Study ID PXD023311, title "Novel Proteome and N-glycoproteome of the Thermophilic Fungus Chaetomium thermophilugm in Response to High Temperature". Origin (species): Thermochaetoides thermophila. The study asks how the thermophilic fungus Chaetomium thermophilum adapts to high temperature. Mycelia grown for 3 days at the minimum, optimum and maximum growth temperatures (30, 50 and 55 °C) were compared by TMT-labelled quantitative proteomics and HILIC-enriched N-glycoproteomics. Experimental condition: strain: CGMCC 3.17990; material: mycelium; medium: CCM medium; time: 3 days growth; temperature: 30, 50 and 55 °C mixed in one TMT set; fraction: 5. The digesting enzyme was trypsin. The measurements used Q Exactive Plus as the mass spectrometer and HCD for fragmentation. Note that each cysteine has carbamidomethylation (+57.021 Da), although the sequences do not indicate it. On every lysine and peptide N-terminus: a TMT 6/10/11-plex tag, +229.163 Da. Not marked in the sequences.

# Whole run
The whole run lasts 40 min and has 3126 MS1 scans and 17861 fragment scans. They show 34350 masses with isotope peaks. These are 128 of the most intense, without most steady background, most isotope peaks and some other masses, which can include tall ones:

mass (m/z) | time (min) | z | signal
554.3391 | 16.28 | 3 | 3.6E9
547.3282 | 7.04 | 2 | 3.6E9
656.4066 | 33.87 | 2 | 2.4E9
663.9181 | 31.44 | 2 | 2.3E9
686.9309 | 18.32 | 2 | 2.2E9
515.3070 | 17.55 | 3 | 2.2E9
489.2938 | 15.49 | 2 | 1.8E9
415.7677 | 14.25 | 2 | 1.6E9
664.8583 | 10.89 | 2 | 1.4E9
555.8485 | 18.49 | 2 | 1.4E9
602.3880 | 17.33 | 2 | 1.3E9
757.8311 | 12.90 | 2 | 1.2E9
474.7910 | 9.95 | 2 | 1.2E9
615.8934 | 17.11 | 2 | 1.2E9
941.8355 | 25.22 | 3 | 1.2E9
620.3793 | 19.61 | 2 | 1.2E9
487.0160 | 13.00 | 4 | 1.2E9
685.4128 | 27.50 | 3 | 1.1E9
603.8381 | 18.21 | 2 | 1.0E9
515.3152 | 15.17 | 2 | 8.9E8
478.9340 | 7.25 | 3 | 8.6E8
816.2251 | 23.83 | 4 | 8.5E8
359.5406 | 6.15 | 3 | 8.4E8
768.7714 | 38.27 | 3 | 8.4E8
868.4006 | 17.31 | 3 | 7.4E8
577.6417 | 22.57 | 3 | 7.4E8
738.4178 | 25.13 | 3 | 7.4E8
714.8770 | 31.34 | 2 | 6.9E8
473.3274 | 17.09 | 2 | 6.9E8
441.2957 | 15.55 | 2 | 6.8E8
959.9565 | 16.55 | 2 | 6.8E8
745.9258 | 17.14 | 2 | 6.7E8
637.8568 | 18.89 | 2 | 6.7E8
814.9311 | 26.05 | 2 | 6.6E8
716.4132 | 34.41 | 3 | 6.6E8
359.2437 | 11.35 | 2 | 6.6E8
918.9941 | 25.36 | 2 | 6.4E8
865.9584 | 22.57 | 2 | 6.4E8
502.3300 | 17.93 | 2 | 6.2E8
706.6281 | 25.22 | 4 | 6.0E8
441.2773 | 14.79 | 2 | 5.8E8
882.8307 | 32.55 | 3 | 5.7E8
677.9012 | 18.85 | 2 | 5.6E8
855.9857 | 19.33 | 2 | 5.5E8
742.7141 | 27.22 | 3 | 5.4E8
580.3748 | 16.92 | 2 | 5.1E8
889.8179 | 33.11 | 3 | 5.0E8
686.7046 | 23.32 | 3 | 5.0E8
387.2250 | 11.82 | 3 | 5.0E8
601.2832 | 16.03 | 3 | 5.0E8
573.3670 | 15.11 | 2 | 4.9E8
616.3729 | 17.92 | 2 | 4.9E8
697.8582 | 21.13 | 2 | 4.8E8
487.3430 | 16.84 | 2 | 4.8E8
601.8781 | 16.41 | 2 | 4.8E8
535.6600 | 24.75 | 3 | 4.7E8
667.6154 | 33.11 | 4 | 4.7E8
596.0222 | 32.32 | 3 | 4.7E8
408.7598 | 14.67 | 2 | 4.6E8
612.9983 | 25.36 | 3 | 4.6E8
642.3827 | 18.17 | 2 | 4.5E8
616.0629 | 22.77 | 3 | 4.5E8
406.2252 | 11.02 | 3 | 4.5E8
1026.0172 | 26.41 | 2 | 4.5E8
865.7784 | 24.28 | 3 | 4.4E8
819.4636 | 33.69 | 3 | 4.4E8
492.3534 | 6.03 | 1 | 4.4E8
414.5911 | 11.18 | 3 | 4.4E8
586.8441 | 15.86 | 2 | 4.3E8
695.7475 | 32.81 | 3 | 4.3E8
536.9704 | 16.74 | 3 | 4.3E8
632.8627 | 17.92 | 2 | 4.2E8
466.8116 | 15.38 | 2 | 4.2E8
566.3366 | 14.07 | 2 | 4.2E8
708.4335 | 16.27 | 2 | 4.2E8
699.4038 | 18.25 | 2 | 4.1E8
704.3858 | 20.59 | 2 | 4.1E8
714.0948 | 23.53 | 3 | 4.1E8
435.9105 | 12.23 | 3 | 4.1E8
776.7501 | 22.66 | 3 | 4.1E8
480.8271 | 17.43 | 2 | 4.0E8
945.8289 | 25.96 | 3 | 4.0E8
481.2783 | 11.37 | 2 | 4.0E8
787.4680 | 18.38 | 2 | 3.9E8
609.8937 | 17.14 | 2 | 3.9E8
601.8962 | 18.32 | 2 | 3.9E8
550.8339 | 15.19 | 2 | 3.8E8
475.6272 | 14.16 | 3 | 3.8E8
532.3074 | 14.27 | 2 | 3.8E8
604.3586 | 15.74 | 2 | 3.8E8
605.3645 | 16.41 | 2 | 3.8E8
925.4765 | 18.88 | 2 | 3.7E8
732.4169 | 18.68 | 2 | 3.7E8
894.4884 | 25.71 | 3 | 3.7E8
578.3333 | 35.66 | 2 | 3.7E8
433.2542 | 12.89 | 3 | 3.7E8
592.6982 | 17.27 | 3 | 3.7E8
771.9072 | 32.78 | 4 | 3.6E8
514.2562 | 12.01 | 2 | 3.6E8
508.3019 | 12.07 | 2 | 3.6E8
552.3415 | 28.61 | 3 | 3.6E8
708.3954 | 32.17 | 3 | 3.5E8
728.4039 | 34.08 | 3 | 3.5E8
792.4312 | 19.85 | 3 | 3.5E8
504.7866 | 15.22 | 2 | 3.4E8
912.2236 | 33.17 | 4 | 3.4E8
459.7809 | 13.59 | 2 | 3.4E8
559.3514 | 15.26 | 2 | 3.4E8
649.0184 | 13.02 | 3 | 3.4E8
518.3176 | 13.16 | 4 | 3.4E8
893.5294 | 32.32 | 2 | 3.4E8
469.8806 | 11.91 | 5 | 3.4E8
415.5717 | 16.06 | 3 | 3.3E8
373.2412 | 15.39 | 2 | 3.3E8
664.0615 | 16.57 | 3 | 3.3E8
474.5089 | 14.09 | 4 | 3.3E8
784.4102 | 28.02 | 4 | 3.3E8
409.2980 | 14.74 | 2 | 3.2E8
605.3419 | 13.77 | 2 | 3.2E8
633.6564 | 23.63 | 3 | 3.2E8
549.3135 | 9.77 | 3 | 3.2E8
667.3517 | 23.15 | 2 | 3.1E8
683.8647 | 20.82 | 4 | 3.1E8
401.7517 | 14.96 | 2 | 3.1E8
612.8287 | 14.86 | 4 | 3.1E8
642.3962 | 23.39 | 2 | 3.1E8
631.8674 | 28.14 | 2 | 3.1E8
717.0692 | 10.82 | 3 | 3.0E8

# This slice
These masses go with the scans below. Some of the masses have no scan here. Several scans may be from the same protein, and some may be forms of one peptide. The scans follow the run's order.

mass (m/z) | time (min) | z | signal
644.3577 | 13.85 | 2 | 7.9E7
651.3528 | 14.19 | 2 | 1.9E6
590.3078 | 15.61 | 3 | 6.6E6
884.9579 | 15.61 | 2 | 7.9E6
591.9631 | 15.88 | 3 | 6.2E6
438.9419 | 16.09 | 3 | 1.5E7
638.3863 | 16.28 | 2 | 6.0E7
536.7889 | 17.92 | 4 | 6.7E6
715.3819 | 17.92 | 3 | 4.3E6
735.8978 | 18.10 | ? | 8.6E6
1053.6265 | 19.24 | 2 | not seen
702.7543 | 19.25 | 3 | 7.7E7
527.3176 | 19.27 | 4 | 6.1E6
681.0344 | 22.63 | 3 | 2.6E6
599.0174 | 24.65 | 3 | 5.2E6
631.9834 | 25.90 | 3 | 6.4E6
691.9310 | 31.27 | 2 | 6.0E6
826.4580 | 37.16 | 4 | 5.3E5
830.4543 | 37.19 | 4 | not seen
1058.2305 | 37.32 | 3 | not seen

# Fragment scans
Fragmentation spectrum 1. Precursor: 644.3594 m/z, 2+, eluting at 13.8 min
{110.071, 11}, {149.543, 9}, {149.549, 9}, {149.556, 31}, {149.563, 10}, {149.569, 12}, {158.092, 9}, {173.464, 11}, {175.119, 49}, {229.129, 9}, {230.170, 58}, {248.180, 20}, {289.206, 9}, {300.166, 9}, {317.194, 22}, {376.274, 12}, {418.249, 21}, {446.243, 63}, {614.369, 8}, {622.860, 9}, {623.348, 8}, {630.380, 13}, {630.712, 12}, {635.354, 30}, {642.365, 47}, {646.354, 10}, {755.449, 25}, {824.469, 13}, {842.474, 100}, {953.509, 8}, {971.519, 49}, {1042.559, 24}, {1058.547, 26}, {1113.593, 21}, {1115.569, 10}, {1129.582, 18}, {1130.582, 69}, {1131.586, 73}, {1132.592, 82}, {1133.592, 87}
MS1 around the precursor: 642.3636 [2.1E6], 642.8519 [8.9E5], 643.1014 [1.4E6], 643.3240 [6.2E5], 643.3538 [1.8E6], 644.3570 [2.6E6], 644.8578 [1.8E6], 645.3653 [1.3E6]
Ions assigned: {"y1 +R": 175.119, "y3 +AA": 317.194, "y6 +LSE": 646.354, "b2 +SE": 446.243, "b4 +PV": 642.365, "b5 +L": 755.449, "b6 +S": 842.474, "b7 +E": 971.519, "b8 +A": 1042.559, "b9 +A": 1113.593, "y1-NH3": 158.092, "y2-NH3": 229.129, "y3-NH3": 300.166, "b6-H2O": 824.469, "b7-H2O": 953.509, "a1": 289.206, "a2": 418.249, "a4": 614.369, "prec-H2O++": 635.354, "tag ion": 230.170}
Peptide call: SEPVLSEAAR
Probability: 99%
From: 37S ribosomal protein S35, mitochondrial (CTHT_0011390, G0S0V6, Chaetomium thermophilum)

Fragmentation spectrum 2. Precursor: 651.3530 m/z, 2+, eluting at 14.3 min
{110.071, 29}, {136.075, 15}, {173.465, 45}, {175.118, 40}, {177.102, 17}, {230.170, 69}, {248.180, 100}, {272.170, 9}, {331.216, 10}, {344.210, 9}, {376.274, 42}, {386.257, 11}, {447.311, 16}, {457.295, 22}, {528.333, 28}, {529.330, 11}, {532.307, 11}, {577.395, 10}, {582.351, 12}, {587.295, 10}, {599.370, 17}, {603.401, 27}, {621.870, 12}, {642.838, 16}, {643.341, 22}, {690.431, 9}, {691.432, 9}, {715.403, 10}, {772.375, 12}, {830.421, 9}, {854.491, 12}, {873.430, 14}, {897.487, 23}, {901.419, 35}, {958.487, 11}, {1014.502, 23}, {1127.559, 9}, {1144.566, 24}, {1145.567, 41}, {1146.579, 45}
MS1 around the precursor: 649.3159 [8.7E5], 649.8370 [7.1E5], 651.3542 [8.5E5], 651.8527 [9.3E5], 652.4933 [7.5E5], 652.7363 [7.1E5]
Ions assigned: {"y1 +R": 175.118, "y6": 715.403, "y8 +NE": 958.487, "b1 +N": 344.210, "b3 +NE": 587.295, "b5 +AN": 772.375, "b6 +E": 901.419, "b7 +L": 1014.502, "prec-NH3++": 642.838, "tag ion": 230.170, "prec-NH3++ 13C": 643.341}
Peptide call: NNEANELIR
Probability: 99%
From: RNA helicase-like protein (CTHT_0032380, G0S562, Chaetomium thermophilum)

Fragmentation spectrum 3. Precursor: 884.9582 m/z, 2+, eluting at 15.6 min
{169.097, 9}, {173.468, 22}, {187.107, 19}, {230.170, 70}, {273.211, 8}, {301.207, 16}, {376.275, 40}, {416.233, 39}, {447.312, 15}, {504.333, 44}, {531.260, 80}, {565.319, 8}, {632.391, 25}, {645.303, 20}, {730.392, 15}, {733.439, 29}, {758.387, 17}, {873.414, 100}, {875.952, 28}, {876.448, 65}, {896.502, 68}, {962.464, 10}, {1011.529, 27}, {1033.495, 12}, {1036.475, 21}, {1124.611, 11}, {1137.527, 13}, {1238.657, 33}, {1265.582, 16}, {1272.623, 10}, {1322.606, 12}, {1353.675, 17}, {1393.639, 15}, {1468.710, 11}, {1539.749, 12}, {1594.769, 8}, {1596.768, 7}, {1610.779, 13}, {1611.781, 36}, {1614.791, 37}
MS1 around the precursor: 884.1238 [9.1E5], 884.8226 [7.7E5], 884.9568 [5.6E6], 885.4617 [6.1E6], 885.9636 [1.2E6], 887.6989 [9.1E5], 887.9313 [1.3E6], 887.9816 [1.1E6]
Ions assigned: {"y1 +K": 376.275, "y2 +A": 447.312, "y3 +G": 504.333, "y4 +Q": 632.391, "y5 +T": 733.439, "y6 +Y": 896.502, "y7 +D": 1011.529, "y8 +L": 1124.611, "y9 +N": 1238.657, "y10 +D": 1353.675, "y11 +D": 1468.710, "b1 +A": 301.207, "b2 +D": 416.233, "b3 +D": 531.260, "b4 +N": 645.303, "b5 +L": 758.387, "b6 +D": 873.414, "b7 +Y": 1036.475, "b8 +T": 1137.527, "b9 +Q": 1265.582, "b10 +G": 1322.606, "b11 +A": 1393.639, "a1": 273.211, "a5": 730.392, "prec-H2O++": 875.952, "prec-NH3++": 876.448, "tag ion": 230.170}
Peptide call: ADDNLDYTQGAK
Probability: 99%
From: dynamin GTPase (CTHT_0059440, G0SER5, Chaetomium thermophilum)

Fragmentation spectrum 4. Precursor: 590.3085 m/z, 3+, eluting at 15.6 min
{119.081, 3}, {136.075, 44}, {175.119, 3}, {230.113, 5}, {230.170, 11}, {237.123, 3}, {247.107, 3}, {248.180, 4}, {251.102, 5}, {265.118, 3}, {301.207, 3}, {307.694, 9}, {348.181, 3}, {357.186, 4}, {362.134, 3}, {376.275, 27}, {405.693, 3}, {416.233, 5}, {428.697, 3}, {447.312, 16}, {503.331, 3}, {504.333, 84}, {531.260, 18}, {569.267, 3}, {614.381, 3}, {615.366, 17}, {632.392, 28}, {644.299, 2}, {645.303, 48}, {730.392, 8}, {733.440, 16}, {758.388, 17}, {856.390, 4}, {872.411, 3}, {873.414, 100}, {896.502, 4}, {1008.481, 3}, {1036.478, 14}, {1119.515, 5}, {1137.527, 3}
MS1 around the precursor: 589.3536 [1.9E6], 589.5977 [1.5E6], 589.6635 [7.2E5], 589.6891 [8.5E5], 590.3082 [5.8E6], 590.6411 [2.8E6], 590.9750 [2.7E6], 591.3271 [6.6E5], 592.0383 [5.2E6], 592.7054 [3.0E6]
Same neutral mass as scan 3, in a different charge state and at about the same time. Shared peaks include that scan's b7, b8, y1, y2, y3, y4, y5 and y6.
Ions assigned: {"y1 +K": 376.275, "y2 +A": 447.312, "y3 +G": 504.333, "y4 +Q": 632.392, "y5 +T": 733.440, "y6 +Y": 896.502, "b1 +A": 301.207, "b2 +D": 416.233, "b3 +D": 531.260, "b4 +N": 645.303, "b5 +L": 758.388, "b6 +D": 873.414, "b7 +Y": 1036.478, "b8 +T": 1137.527, "y4-H2O": 614.381, "y4-NH3": 615.366, "b6-NH3": 856.390, "b8-H2O": 1119.515, "a5": 730.392, "a7": 1008.481, "int(TQ)": 230.113, "int(YT-CO)": 237.123, "int(YT-H2O)": 247.107, "int(YT)": 265.118, "imm(Y)": 136.075, "tag ion": 230.170}
Peptide call: ADDNLDYTQGAK
Probability: 99%
From: dynamin GTPase (CTHT_0059440, G0SER5, Chaetomium thermophilum)

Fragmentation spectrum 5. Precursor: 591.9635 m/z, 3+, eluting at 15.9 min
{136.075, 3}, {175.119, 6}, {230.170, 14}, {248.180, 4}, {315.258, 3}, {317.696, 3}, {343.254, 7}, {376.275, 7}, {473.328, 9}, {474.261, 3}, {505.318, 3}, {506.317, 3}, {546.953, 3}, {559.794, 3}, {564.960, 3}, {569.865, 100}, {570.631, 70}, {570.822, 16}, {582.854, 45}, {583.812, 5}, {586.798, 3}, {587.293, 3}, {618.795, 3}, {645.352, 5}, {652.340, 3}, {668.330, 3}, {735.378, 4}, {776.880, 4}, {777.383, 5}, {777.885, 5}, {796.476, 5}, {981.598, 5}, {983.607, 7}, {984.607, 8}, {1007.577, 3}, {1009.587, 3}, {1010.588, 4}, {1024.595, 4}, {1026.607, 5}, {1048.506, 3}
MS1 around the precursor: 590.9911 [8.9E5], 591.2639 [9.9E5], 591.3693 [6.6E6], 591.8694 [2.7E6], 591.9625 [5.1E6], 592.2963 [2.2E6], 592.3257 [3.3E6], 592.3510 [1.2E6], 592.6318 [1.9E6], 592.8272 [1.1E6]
Ions assigned: {"y1 +R": 175.119, "y5": 652.340, "b8++": 618.795, "y6-CH4SO": 735.378, "y9-CH4SO": 1048.506, "b3-NH3": 645.352, "prec-CH4SO+++": 570.631, "imm(Y)": 136.075, "tag ion": 230.170}
Peptide call: FREPSEM(ox)NYLSR
Probability: 90%
From: 37S ribosomal protein S35, mitochondrial (CTHT_0011390, G0S0V6, Chaetomium thermophilum)

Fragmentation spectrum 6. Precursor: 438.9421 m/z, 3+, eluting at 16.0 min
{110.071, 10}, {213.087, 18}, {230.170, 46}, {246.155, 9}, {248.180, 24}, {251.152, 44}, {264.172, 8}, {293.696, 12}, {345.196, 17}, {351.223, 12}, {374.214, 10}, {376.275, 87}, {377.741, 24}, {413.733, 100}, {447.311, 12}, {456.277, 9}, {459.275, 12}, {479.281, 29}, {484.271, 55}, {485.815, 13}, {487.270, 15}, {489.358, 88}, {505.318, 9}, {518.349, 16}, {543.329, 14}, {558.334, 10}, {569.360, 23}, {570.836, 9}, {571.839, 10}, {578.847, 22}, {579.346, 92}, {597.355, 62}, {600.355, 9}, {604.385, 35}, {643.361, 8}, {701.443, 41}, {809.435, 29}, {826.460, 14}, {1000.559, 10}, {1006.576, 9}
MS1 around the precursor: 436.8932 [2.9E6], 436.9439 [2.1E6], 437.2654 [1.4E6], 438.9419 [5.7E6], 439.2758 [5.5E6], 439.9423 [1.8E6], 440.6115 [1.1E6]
Ions assigned: {"y1 +K": 376.275, "y2 +I": 489.358, "y3 +D": 604.385, "y4 +P": 701.443, "y4++": 351.223, "y6++ +RL": 485.815, "b1 +D": 345.196, "b2++ +R": 251.152, "b5 +LPD": 826.460, "b5++": 413.733, "b2-NH3": 484.271, "b3-NH3": 597.355, "b5-NH3": 809.435, "int(PD)": 213.087, "tag ion": 230.170}
Peptide call: DRLPDIK
Probability: 99%
From: dynamin GTPase (CTHT_0059440, G0SER5, Chaetomium thermophilum)

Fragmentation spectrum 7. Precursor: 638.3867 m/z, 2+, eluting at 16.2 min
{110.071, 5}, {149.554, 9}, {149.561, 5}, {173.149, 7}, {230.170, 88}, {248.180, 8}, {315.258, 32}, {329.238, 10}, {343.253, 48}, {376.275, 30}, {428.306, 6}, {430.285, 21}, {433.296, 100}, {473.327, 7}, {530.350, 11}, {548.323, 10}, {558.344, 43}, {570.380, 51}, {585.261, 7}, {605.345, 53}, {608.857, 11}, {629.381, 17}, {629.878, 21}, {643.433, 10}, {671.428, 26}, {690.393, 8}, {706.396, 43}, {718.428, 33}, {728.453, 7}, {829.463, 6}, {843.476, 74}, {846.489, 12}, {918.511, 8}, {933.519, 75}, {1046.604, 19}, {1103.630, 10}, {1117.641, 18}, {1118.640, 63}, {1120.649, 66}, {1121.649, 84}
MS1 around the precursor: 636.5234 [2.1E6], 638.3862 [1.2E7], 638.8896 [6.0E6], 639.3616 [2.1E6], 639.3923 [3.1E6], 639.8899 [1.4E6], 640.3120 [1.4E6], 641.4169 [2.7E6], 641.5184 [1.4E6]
Ions assigned: {"y1 +K": 376.275, "y2 +G": 433.296, "y3 +D": 548.323, "y4 +G": 605.345, "y5 +I": 718.428, "y6 +Q": 846.489, "y7 +S": 933.519, "b1 +I": 343.253, "b2 +S": 430.285, "b3 +Q": 558.344, "b4 +I": 671.428, "b5 +G": 728.453, "b6 +D": 843.476, "y6-NH3": 829.463, "a1": 315.258, "a3": 530.350, "a4": 643.433, "prec-H2O++": 629.381, "prec-NH3++": 629.878, "tag ion": 230.170}
Peptide call: ISQIGDGK
Probability: 99%
From: 60S ribosomal protein L22-like protein (CTHT_0052850, G0SDS8, Chaetomium thermophilum)

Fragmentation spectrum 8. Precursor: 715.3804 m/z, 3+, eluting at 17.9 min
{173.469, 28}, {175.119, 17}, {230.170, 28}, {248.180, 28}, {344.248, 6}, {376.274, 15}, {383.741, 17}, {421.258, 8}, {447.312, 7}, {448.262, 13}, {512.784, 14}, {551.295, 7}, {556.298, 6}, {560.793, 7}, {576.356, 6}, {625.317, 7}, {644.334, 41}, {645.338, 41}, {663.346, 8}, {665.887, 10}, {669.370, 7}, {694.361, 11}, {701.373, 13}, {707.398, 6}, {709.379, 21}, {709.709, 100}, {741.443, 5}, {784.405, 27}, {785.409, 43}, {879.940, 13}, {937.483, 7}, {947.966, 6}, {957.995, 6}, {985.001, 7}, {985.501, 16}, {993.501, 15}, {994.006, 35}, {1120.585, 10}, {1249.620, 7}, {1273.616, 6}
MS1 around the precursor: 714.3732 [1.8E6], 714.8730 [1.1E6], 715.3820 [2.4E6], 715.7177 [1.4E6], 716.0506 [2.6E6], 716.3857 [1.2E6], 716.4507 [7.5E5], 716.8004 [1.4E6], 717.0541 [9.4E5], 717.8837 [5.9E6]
Ions assigned: {"y1 +R": 175.119, "y4++ +YAK": 383.741, "y5++ +E": 448.262, "y6++ +E": 512.784, "y9++ +AIE": 669.370, "y12++ +YEE": 879.940, "b7": 1120.585, "b7++": 560.793, "b8 +E": 1249.620, "b8++": 625.317, "b12++": 985.501, "prec-H2O+++": 709.379, "prec-NH3+++": 709.709, "tag ion": 230.170}
Peptide call: RYEEAIEEEYAKR
Probability: 98%
From: Uncharacterized protein (CTHT_0042140, G0SAG0, Chaetomium thermophilum)

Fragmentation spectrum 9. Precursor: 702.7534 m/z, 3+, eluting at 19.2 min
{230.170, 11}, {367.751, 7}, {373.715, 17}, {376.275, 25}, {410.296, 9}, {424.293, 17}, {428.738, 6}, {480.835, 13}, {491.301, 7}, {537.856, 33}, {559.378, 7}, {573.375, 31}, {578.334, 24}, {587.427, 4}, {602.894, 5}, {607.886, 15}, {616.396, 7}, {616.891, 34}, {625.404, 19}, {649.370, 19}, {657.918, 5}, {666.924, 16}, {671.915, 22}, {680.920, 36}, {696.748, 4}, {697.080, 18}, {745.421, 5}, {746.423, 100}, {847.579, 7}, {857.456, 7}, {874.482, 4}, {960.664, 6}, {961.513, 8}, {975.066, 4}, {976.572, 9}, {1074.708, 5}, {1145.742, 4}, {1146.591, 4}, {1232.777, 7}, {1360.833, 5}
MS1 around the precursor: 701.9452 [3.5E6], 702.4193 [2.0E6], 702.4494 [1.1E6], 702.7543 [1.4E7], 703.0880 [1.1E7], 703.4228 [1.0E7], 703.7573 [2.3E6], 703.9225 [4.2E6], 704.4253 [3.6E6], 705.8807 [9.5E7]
Ions assigned: {"y1 +K": 376.275, "y2 +D": 491.301, "y3 +S": 578.334, "y4 +A": 649.370, "y5 +P": 746.423, "y5++": 373.715, "y6 +Q": 874.482, "y7 +S": 961.513, "y9 +NA": 1146.591, "b1 +K": 587.427, "b2++ +F": 367.751, "b3 +I": 847.579, "b3++": 424.293, "b4 +I": 960.664, "b4++": 480.835, "b5 +N": 1074.708, "b5++": 537.856, "b6 +A": 1145.742, "b6++": 573.375, "b7 +S": 1232.777, "b7++": 616.891, "b8 +Q": 1360.833, "b8++": 680.920, "y6-NH3": 857.456, "y6-H2O++": 428.738, "b7-H2O++": 607.886, "b8-H2O++": 671.915, "prec-H2O+++": 696.748, "prec-NH3+++": 697.080, "tag ion": 230.170}
Peptide call: KFIINASQPASDK
Probability: 99%
From: 60S ribosomal protein L22-like protein (CTHT_0052850, G0SDS8, Chaetomium thermophilum)

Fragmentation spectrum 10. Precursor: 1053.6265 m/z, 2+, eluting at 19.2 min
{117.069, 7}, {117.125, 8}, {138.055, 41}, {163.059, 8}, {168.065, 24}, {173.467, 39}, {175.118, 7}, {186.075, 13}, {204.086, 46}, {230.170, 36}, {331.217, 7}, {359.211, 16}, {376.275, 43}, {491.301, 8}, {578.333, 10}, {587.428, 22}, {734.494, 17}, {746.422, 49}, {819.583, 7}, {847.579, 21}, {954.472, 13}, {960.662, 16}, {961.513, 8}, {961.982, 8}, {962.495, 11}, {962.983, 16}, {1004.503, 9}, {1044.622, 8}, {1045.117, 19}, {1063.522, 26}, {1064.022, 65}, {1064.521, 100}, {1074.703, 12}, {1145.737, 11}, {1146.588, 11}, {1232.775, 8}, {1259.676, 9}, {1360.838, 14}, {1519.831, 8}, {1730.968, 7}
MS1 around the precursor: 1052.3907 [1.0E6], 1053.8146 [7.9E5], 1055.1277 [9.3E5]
Same neutral mass as scan 9, at another charge and at about the same time. Shared peaks include that scan's b7, b8, y1, y2, y3, y5, y7 and y9.
Ions assigned: {"y1 +K": 376.275, "y2 +D": 491.301, "y3 +S": 578.333, "y5 +PA": 746.422, "y7 +SQ": 961.513, "y9 +NA": 1146.588, "y10 +I": 1259.676, "y12 +FI": 1519.831, "b1 +K": 587.428, "b2 +F": 734.494, "b3 +I": 847.579, "b4 +I": 960.662, "b5 +N": 1074.703, "b6 +A": 1145.737, "b7 +S": 1232.775, "b8 +Q": 1360.838, "b12": 1730.968, "a3": 819.583, "prec-H2O++": 1044.622, "prec-NH3++": 1045.117, "tag ion": 230.170}
Peptide call: KFIINASQPASDK
Probability: 99%
From: 60S ribosomal protein L22-like protein (CTHT_0052850, G0SDS8, Chaetomium thermophilum)

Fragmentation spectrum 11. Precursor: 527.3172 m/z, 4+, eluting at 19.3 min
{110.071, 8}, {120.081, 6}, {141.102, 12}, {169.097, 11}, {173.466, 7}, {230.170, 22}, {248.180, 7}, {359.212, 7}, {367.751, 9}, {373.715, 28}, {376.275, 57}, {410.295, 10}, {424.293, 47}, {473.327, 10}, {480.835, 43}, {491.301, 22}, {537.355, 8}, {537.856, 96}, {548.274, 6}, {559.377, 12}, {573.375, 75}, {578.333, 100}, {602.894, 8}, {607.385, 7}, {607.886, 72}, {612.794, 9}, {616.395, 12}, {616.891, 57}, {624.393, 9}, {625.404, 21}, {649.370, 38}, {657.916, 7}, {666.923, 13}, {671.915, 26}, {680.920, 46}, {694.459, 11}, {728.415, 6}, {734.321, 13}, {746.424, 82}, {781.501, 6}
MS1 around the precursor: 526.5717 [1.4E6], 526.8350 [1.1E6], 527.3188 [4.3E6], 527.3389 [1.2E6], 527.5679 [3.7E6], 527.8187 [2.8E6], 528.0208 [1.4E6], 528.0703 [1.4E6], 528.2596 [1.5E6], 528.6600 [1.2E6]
Same neutral mass as scan 10, in a different charge state and at about the same time. Recurring here: scan 10's y1, y2, y3 and y5.
Ions assigned: {"y1 +K": 376.275, "y2 +D": 491.301, "y3 +S": 578.333, "y4 +A": 649.370, "y5 +P": 746.424, "y5++": 373.715, "b2++ +KF": 367.751, "b3++ +I": 424.293, "b4++ +I": 480.835, "b5++ +N": 537.856, "b6++ +A": 573.375, "b7++ +S": 616.891, "b8++ +Q": 680.920, "y5-H2O": 728.415, "b7-H2O++": 607.886, "b8-H2O++": 671.915, "int(PA-CO)": 141.102, "int(PA)": 169.097, "imm(F)": 120.081, "tag ion": 230.170}
Peptide call: KFIINASQPASDK
Probability: 99%
From: 60S ribosomal protein L22-like protein (CTHT_0052850, G0SDS8, Chaetomium thermophilum)

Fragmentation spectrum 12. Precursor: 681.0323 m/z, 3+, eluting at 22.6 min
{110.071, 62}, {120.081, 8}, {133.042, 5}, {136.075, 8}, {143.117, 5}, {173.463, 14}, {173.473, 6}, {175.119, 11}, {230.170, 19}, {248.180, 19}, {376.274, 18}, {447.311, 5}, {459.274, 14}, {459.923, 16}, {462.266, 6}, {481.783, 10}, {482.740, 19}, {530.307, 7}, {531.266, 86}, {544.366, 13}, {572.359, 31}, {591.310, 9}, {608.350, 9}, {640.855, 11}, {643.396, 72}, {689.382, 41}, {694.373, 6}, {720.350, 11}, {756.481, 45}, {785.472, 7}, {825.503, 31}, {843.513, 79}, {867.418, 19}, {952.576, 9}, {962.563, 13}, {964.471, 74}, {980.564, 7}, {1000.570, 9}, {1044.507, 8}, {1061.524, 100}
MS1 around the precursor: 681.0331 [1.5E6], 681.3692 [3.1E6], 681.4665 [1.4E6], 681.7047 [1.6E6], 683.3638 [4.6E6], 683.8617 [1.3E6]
Ions assigned: {"y1 +R": 175.119, "y4 +SLS": 462.266, "y5 +E": 591.310, "y6 +E": 720.350, "y7 +F": 867.418, "y8 +P": 964.471, "y8++": 482.740, "y9 +P": 1061.524, "y9++": 531.266, "b3 +ASA": 459.274, "b4 +L": 572.359, "b5 +A": 643.396, "b6 +I": 756.481, "b7 +S": 843.513, "b8 +H": 980.564, "y9-NH3": 1044.507, "b7-H2O": 825.503, "b8-H2O": 962.563, "b8-H2O++": 481.783, "b9-H2O++": 530.307, "a4": 544.366, "a8": 952.576, "imm(H)": 110.071, "imm(F)": 120.081, "tag ion": 230.170}
Peptide call: ASALAISHPPFEESLSR
Probability: 99%
From: Elongator complex protein 2 (CTHT_0062040, G0SE12, Chaetomium thermophilum)

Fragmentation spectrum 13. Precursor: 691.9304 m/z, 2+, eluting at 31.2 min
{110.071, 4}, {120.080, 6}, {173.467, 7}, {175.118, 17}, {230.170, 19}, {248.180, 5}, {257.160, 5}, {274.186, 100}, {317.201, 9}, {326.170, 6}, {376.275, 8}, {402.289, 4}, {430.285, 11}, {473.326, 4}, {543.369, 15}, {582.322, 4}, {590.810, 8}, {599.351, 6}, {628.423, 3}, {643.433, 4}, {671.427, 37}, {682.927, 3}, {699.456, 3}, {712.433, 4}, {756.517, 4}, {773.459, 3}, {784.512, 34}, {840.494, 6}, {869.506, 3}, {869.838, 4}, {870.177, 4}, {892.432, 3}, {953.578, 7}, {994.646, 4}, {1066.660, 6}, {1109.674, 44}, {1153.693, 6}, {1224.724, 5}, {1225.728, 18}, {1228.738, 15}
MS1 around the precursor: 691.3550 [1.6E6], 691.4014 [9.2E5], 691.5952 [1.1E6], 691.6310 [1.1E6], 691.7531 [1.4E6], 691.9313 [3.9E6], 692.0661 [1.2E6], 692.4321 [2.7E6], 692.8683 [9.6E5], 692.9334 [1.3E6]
Ions assigned: {"y1 +R": 175.118, "y2 +V": 274.186, "y5 +PLD": 599.351, "y6 +L": 712.433, "y7 +Q": 840.494, "y8 +L": 953.578, "y9 +L": 1066.660, "b1 +S": 317.201, "b2 +L": 430.285, "b3 +L": 543.369, "b4 +Q": 671.427, "b5 +L": 784.512, "b7 +PL": 994.646, "b8 +D": 1109.674, "y2-NH3": 257.160, "y5-NH3": 582.322, "a2": 402.289, "a4": 643.433, "a5": 756.517, "prec-H2O++": 682.927, "int(PLD)": 326.170, "tag ion": 230.170}
Peptide call: SLLQLPLDVR
Probability: 99%
From: Actin-related protein (CTHT_0007280, G0RYN1, Chaetomium thermophilum)

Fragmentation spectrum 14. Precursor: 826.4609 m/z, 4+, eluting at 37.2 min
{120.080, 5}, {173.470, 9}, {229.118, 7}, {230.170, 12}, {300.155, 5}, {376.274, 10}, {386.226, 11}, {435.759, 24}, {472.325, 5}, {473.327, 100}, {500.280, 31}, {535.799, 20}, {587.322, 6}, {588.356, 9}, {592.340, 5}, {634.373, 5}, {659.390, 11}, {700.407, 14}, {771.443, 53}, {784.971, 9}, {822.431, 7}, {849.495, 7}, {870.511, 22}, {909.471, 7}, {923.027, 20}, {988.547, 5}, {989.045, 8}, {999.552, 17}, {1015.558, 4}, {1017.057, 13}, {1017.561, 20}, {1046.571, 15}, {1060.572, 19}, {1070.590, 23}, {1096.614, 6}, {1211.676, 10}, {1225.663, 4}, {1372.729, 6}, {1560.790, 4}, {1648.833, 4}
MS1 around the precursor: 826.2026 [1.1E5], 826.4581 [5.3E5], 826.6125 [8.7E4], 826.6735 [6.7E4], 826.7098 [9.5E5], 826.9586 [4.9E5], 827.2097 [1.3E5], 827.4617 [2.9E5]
Ions assigned: {"y1 +K": 376.274, "y2 +P": 473.327, "y3 +D": 588.356, "y4 +A": 659.390, "y7 +NEL": 1015.558, "y9 +PV": 1211.676, "y10++ +K": 784.971, "y11++ +E": 849.495, "y12++ +F": 923.027, "y13++ +M": 988.547, "y14++ +G": 1017.057, "y15++ +S": 1060.572, "b3 +DLE": 587.322, "b4 +L": 700.407, "b5 +A": 771.443, "b6 +V": 870.511, "b7 +E": 999.552, "b8 +A": 1070.590, "b15++": 1046.571, "y8-H2O": 1096.614, "int(VE)": 229.118, "int(AVE)": 300.155, "int(FEK)": 634.373, "imm(F)": 120.080, "tag ion": 230.170, "y13++ 13C": 989.045, "y14++ 13C": 1017.561}
Peptide call: DLELAVEALSGMFEKPVNELADPK
Probability: 99%
From: RBR-type E3 ubiquitin transferase (CTHT_0017500, G0S2K0, Chaetomium thermophilum)

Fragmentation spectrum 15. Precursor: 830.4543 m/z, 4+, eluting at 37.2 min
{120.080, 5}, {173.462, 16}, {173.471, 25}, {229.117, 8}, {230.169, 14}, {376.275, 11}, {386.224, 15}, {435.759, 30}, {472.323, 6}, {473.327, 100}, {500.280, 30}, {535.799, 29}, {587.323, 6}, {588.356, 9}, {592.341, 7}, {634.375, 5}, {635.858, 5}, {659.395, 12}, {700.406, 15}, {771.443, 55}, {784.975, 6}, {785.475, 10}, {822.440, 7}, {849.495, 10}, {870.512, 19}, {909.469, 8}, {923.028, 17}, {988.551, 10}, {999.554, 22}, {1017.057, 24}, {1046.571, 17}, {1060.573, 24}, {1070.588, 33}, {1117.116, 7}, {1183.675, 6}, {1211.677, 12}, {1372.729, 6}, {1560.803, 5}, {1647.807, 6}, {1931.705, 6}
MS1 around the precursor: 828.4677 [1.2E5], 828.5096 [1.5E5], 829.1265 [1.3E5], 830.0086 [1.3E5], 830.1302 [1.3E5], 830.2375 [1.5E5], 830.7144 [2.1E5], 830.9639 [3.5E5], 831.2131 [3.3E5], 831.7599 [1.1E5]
Relative to scan 14, this peptide measures about 15.97 Da heavier. Recurring here: that scan's y1, y2, y3, y4, y9, y10++, y11++ and y12++.
Ions assigned: {"y1 +K": 376.275, "y2 +P": 473.327, "y3 +D": 588.356, "y4 +A": 659.395, "y9": 1211.677, "y10++ +K": 784.975, "y11++ +E": 849.495, "y12++ +F": 923.028, "b3 +DLE": 587.323, "b4 +L": 700.406, "b5 +A": 771.443, "b6 +V": 870.512, "b7 +E": 999.554, "b8 +A": 1070.588, "b9 +L": 1183.675, "int(VE)": 229.117, "int(FEK)": 634.375, "imm(F)": 120.080, "tag ion": 230.169, "y10++ 13C": 785.475}
Peptide call: DLELAVEALSGM(ox)FEKPVNELADPK
Probability: 99%
From: RBR-type E3 ubiquitin transferase (CTHT_0017500, G0S2K0, Chaetomium thermophilum)

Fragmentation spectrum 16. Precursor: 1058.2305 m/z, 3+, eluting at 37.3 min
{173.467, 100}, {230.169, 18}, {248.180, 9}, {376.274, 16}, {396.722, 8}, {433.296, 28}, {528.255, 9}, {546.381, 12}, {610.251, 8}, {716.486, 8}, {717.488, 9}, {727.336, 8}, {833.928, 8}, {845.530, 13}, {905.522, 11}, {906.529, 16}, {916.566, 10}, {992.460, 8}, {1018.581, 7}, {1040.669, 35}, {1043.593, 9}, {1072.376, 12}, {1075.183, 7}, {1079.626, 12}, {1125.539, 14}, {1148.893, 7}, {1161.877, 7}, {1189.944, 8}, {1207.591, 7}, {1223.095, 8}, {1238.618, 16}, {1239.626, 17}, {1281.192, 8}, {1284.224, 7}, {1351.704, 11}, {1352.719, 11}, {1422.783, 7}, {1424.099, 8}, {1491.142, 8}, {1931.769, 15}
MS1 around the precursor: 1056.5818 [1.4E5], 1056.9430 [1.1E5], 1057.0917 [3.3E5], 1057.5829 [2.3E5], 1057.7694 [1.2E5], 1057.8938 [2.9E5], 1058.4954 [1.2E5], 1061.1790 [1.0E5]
Ions assigned: {"y1 +K": 376.274, "y2 +G": 433.296, "y3 +I": 546.381, "y5 +GL": 716.486, "y6 +E": 845.530, "y7 +A": 916.566, "y8 +Y": 1079.626, "b8": 1125.539, "b9 +I": 1238.618, "b10 +L": 1351.704, "tag ion": 230.169, "y5 13C": 717.488, "b9 13C": 1239.626, "b10 13C": 1352.719}
Peptide call: GEFYQEAAILQNAINEAYAEGLIGK at M+2
Probability: 85%
Close rivals: something else - 15%
From: NADH dehydrogenase [ubiquinone] flavoprotein 1, mitochondrial (CTHT_0040970, G0SA46, Chaetomium thermophilum)

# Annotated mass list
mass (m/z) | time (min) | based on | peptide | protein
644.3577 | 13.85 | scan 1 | SEPVLSEAAR | 37S ribosomal protein S35, mitochondrial (G0S0V6)
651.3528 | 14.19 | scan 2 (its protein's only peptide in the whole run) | NNEANELIR | RNA helicase-like protein (G0S562) (rests on one peptide)
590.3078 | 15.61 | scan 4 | ADDNLDYTQGAK | dynamin GTPase (G0SER5)
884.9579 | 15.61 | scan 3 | ADDNLDYTQGAK | dynamin GTPase (G0SER5)
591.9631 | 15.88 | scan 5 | FREPSEM(ox)NYLSR | 37S ribosomal protein S35, mitochondrial (G0S0V6)
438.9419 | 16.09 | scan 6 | DRLPDIK | dynamin GTPase (G0SER5)
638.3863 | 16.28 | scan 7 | ISQIGDGK | 60S ribosomal protein L22-like protein (G0SDS8)
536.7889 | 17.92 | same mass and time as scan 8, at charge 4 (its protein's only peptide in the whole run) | RYEEAIEEEYAKR | Uncharacterized protein (G0SAG0) (rests on one peptide)
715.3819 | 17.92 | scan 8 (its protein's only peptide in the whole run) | RYEEAIEEEYAKR | Uncharacterized protein (G0SAG0) (rests on one peptide)
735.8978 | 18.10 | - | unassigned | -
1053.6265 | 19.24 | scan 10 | KFIINASQPASDK | 60S ribosomal protein L22-like protein (G0SDS8)
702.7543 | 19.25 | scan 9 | KFIINASQPASDK | 60S ribosomal protein L22-like protein (G0SDS8)
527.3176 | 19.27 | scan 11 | KFIINASQPASDK | 60S ribosomal protein L22-like protein (G0SDS8)
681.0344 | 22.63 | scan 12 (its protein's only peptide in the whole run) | ASALAISHPPFEESLSR | Elongator complex protein 2 (G0SE12) (rests on one peptide)
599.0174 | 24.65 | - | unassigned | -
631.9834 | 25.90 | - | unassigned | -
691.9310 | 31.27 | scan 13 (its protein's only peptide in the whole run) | SLLQLPLDVR | Actin-related protein (G0RYN1) (rests on one peptide)
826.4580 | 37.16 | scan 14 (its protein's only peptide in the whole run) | DLELAVEALSGMFEKPVNELADPK | RBR-type E3 ubiquitin transferase (G0S2K0) (rests on one peptide)
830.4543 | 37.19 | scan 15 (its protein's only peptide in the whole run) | DLELAVEALSGM(ox)FEKPVNELADPK | RBR-type E3 ubiquitin transferase (G0S2K0) (rests on one peptide)
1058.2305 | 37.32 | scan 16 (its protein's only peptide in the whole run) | GEFYQEAAILQNAINEAYAEGLIGK at M+2 | NADH dehydrogenase [ubiquinone] flavoprotein 1, mitochondrial (G0SA46) (rests on one peptide)

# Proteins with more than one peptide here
- Scans 1 and 5: 2 peptides of 37S ribosomal protein S35, mitochondrial (CTHT_0011390, G0S0V6, Chaetomium thermophilum). These scans cover residues 94-105 and 129-138 of its 360 residues.
- Scans 3, 4 and 6: 2 peptides of dynamin GTPase (CTHT_0059440, G0SER5, Chaetomium thermophilum). These scans cover residues 296-302 and 670-681 of its 788 residues.
- Scans 7, 9, 10 and 11: 2 peptides of 60S ribosomal protein L22-like protein (CTHT_0052850, G0SDS8, Chaetomium thermophilum). These scans cover residues 20-32 and 62-69 of its 127 residues.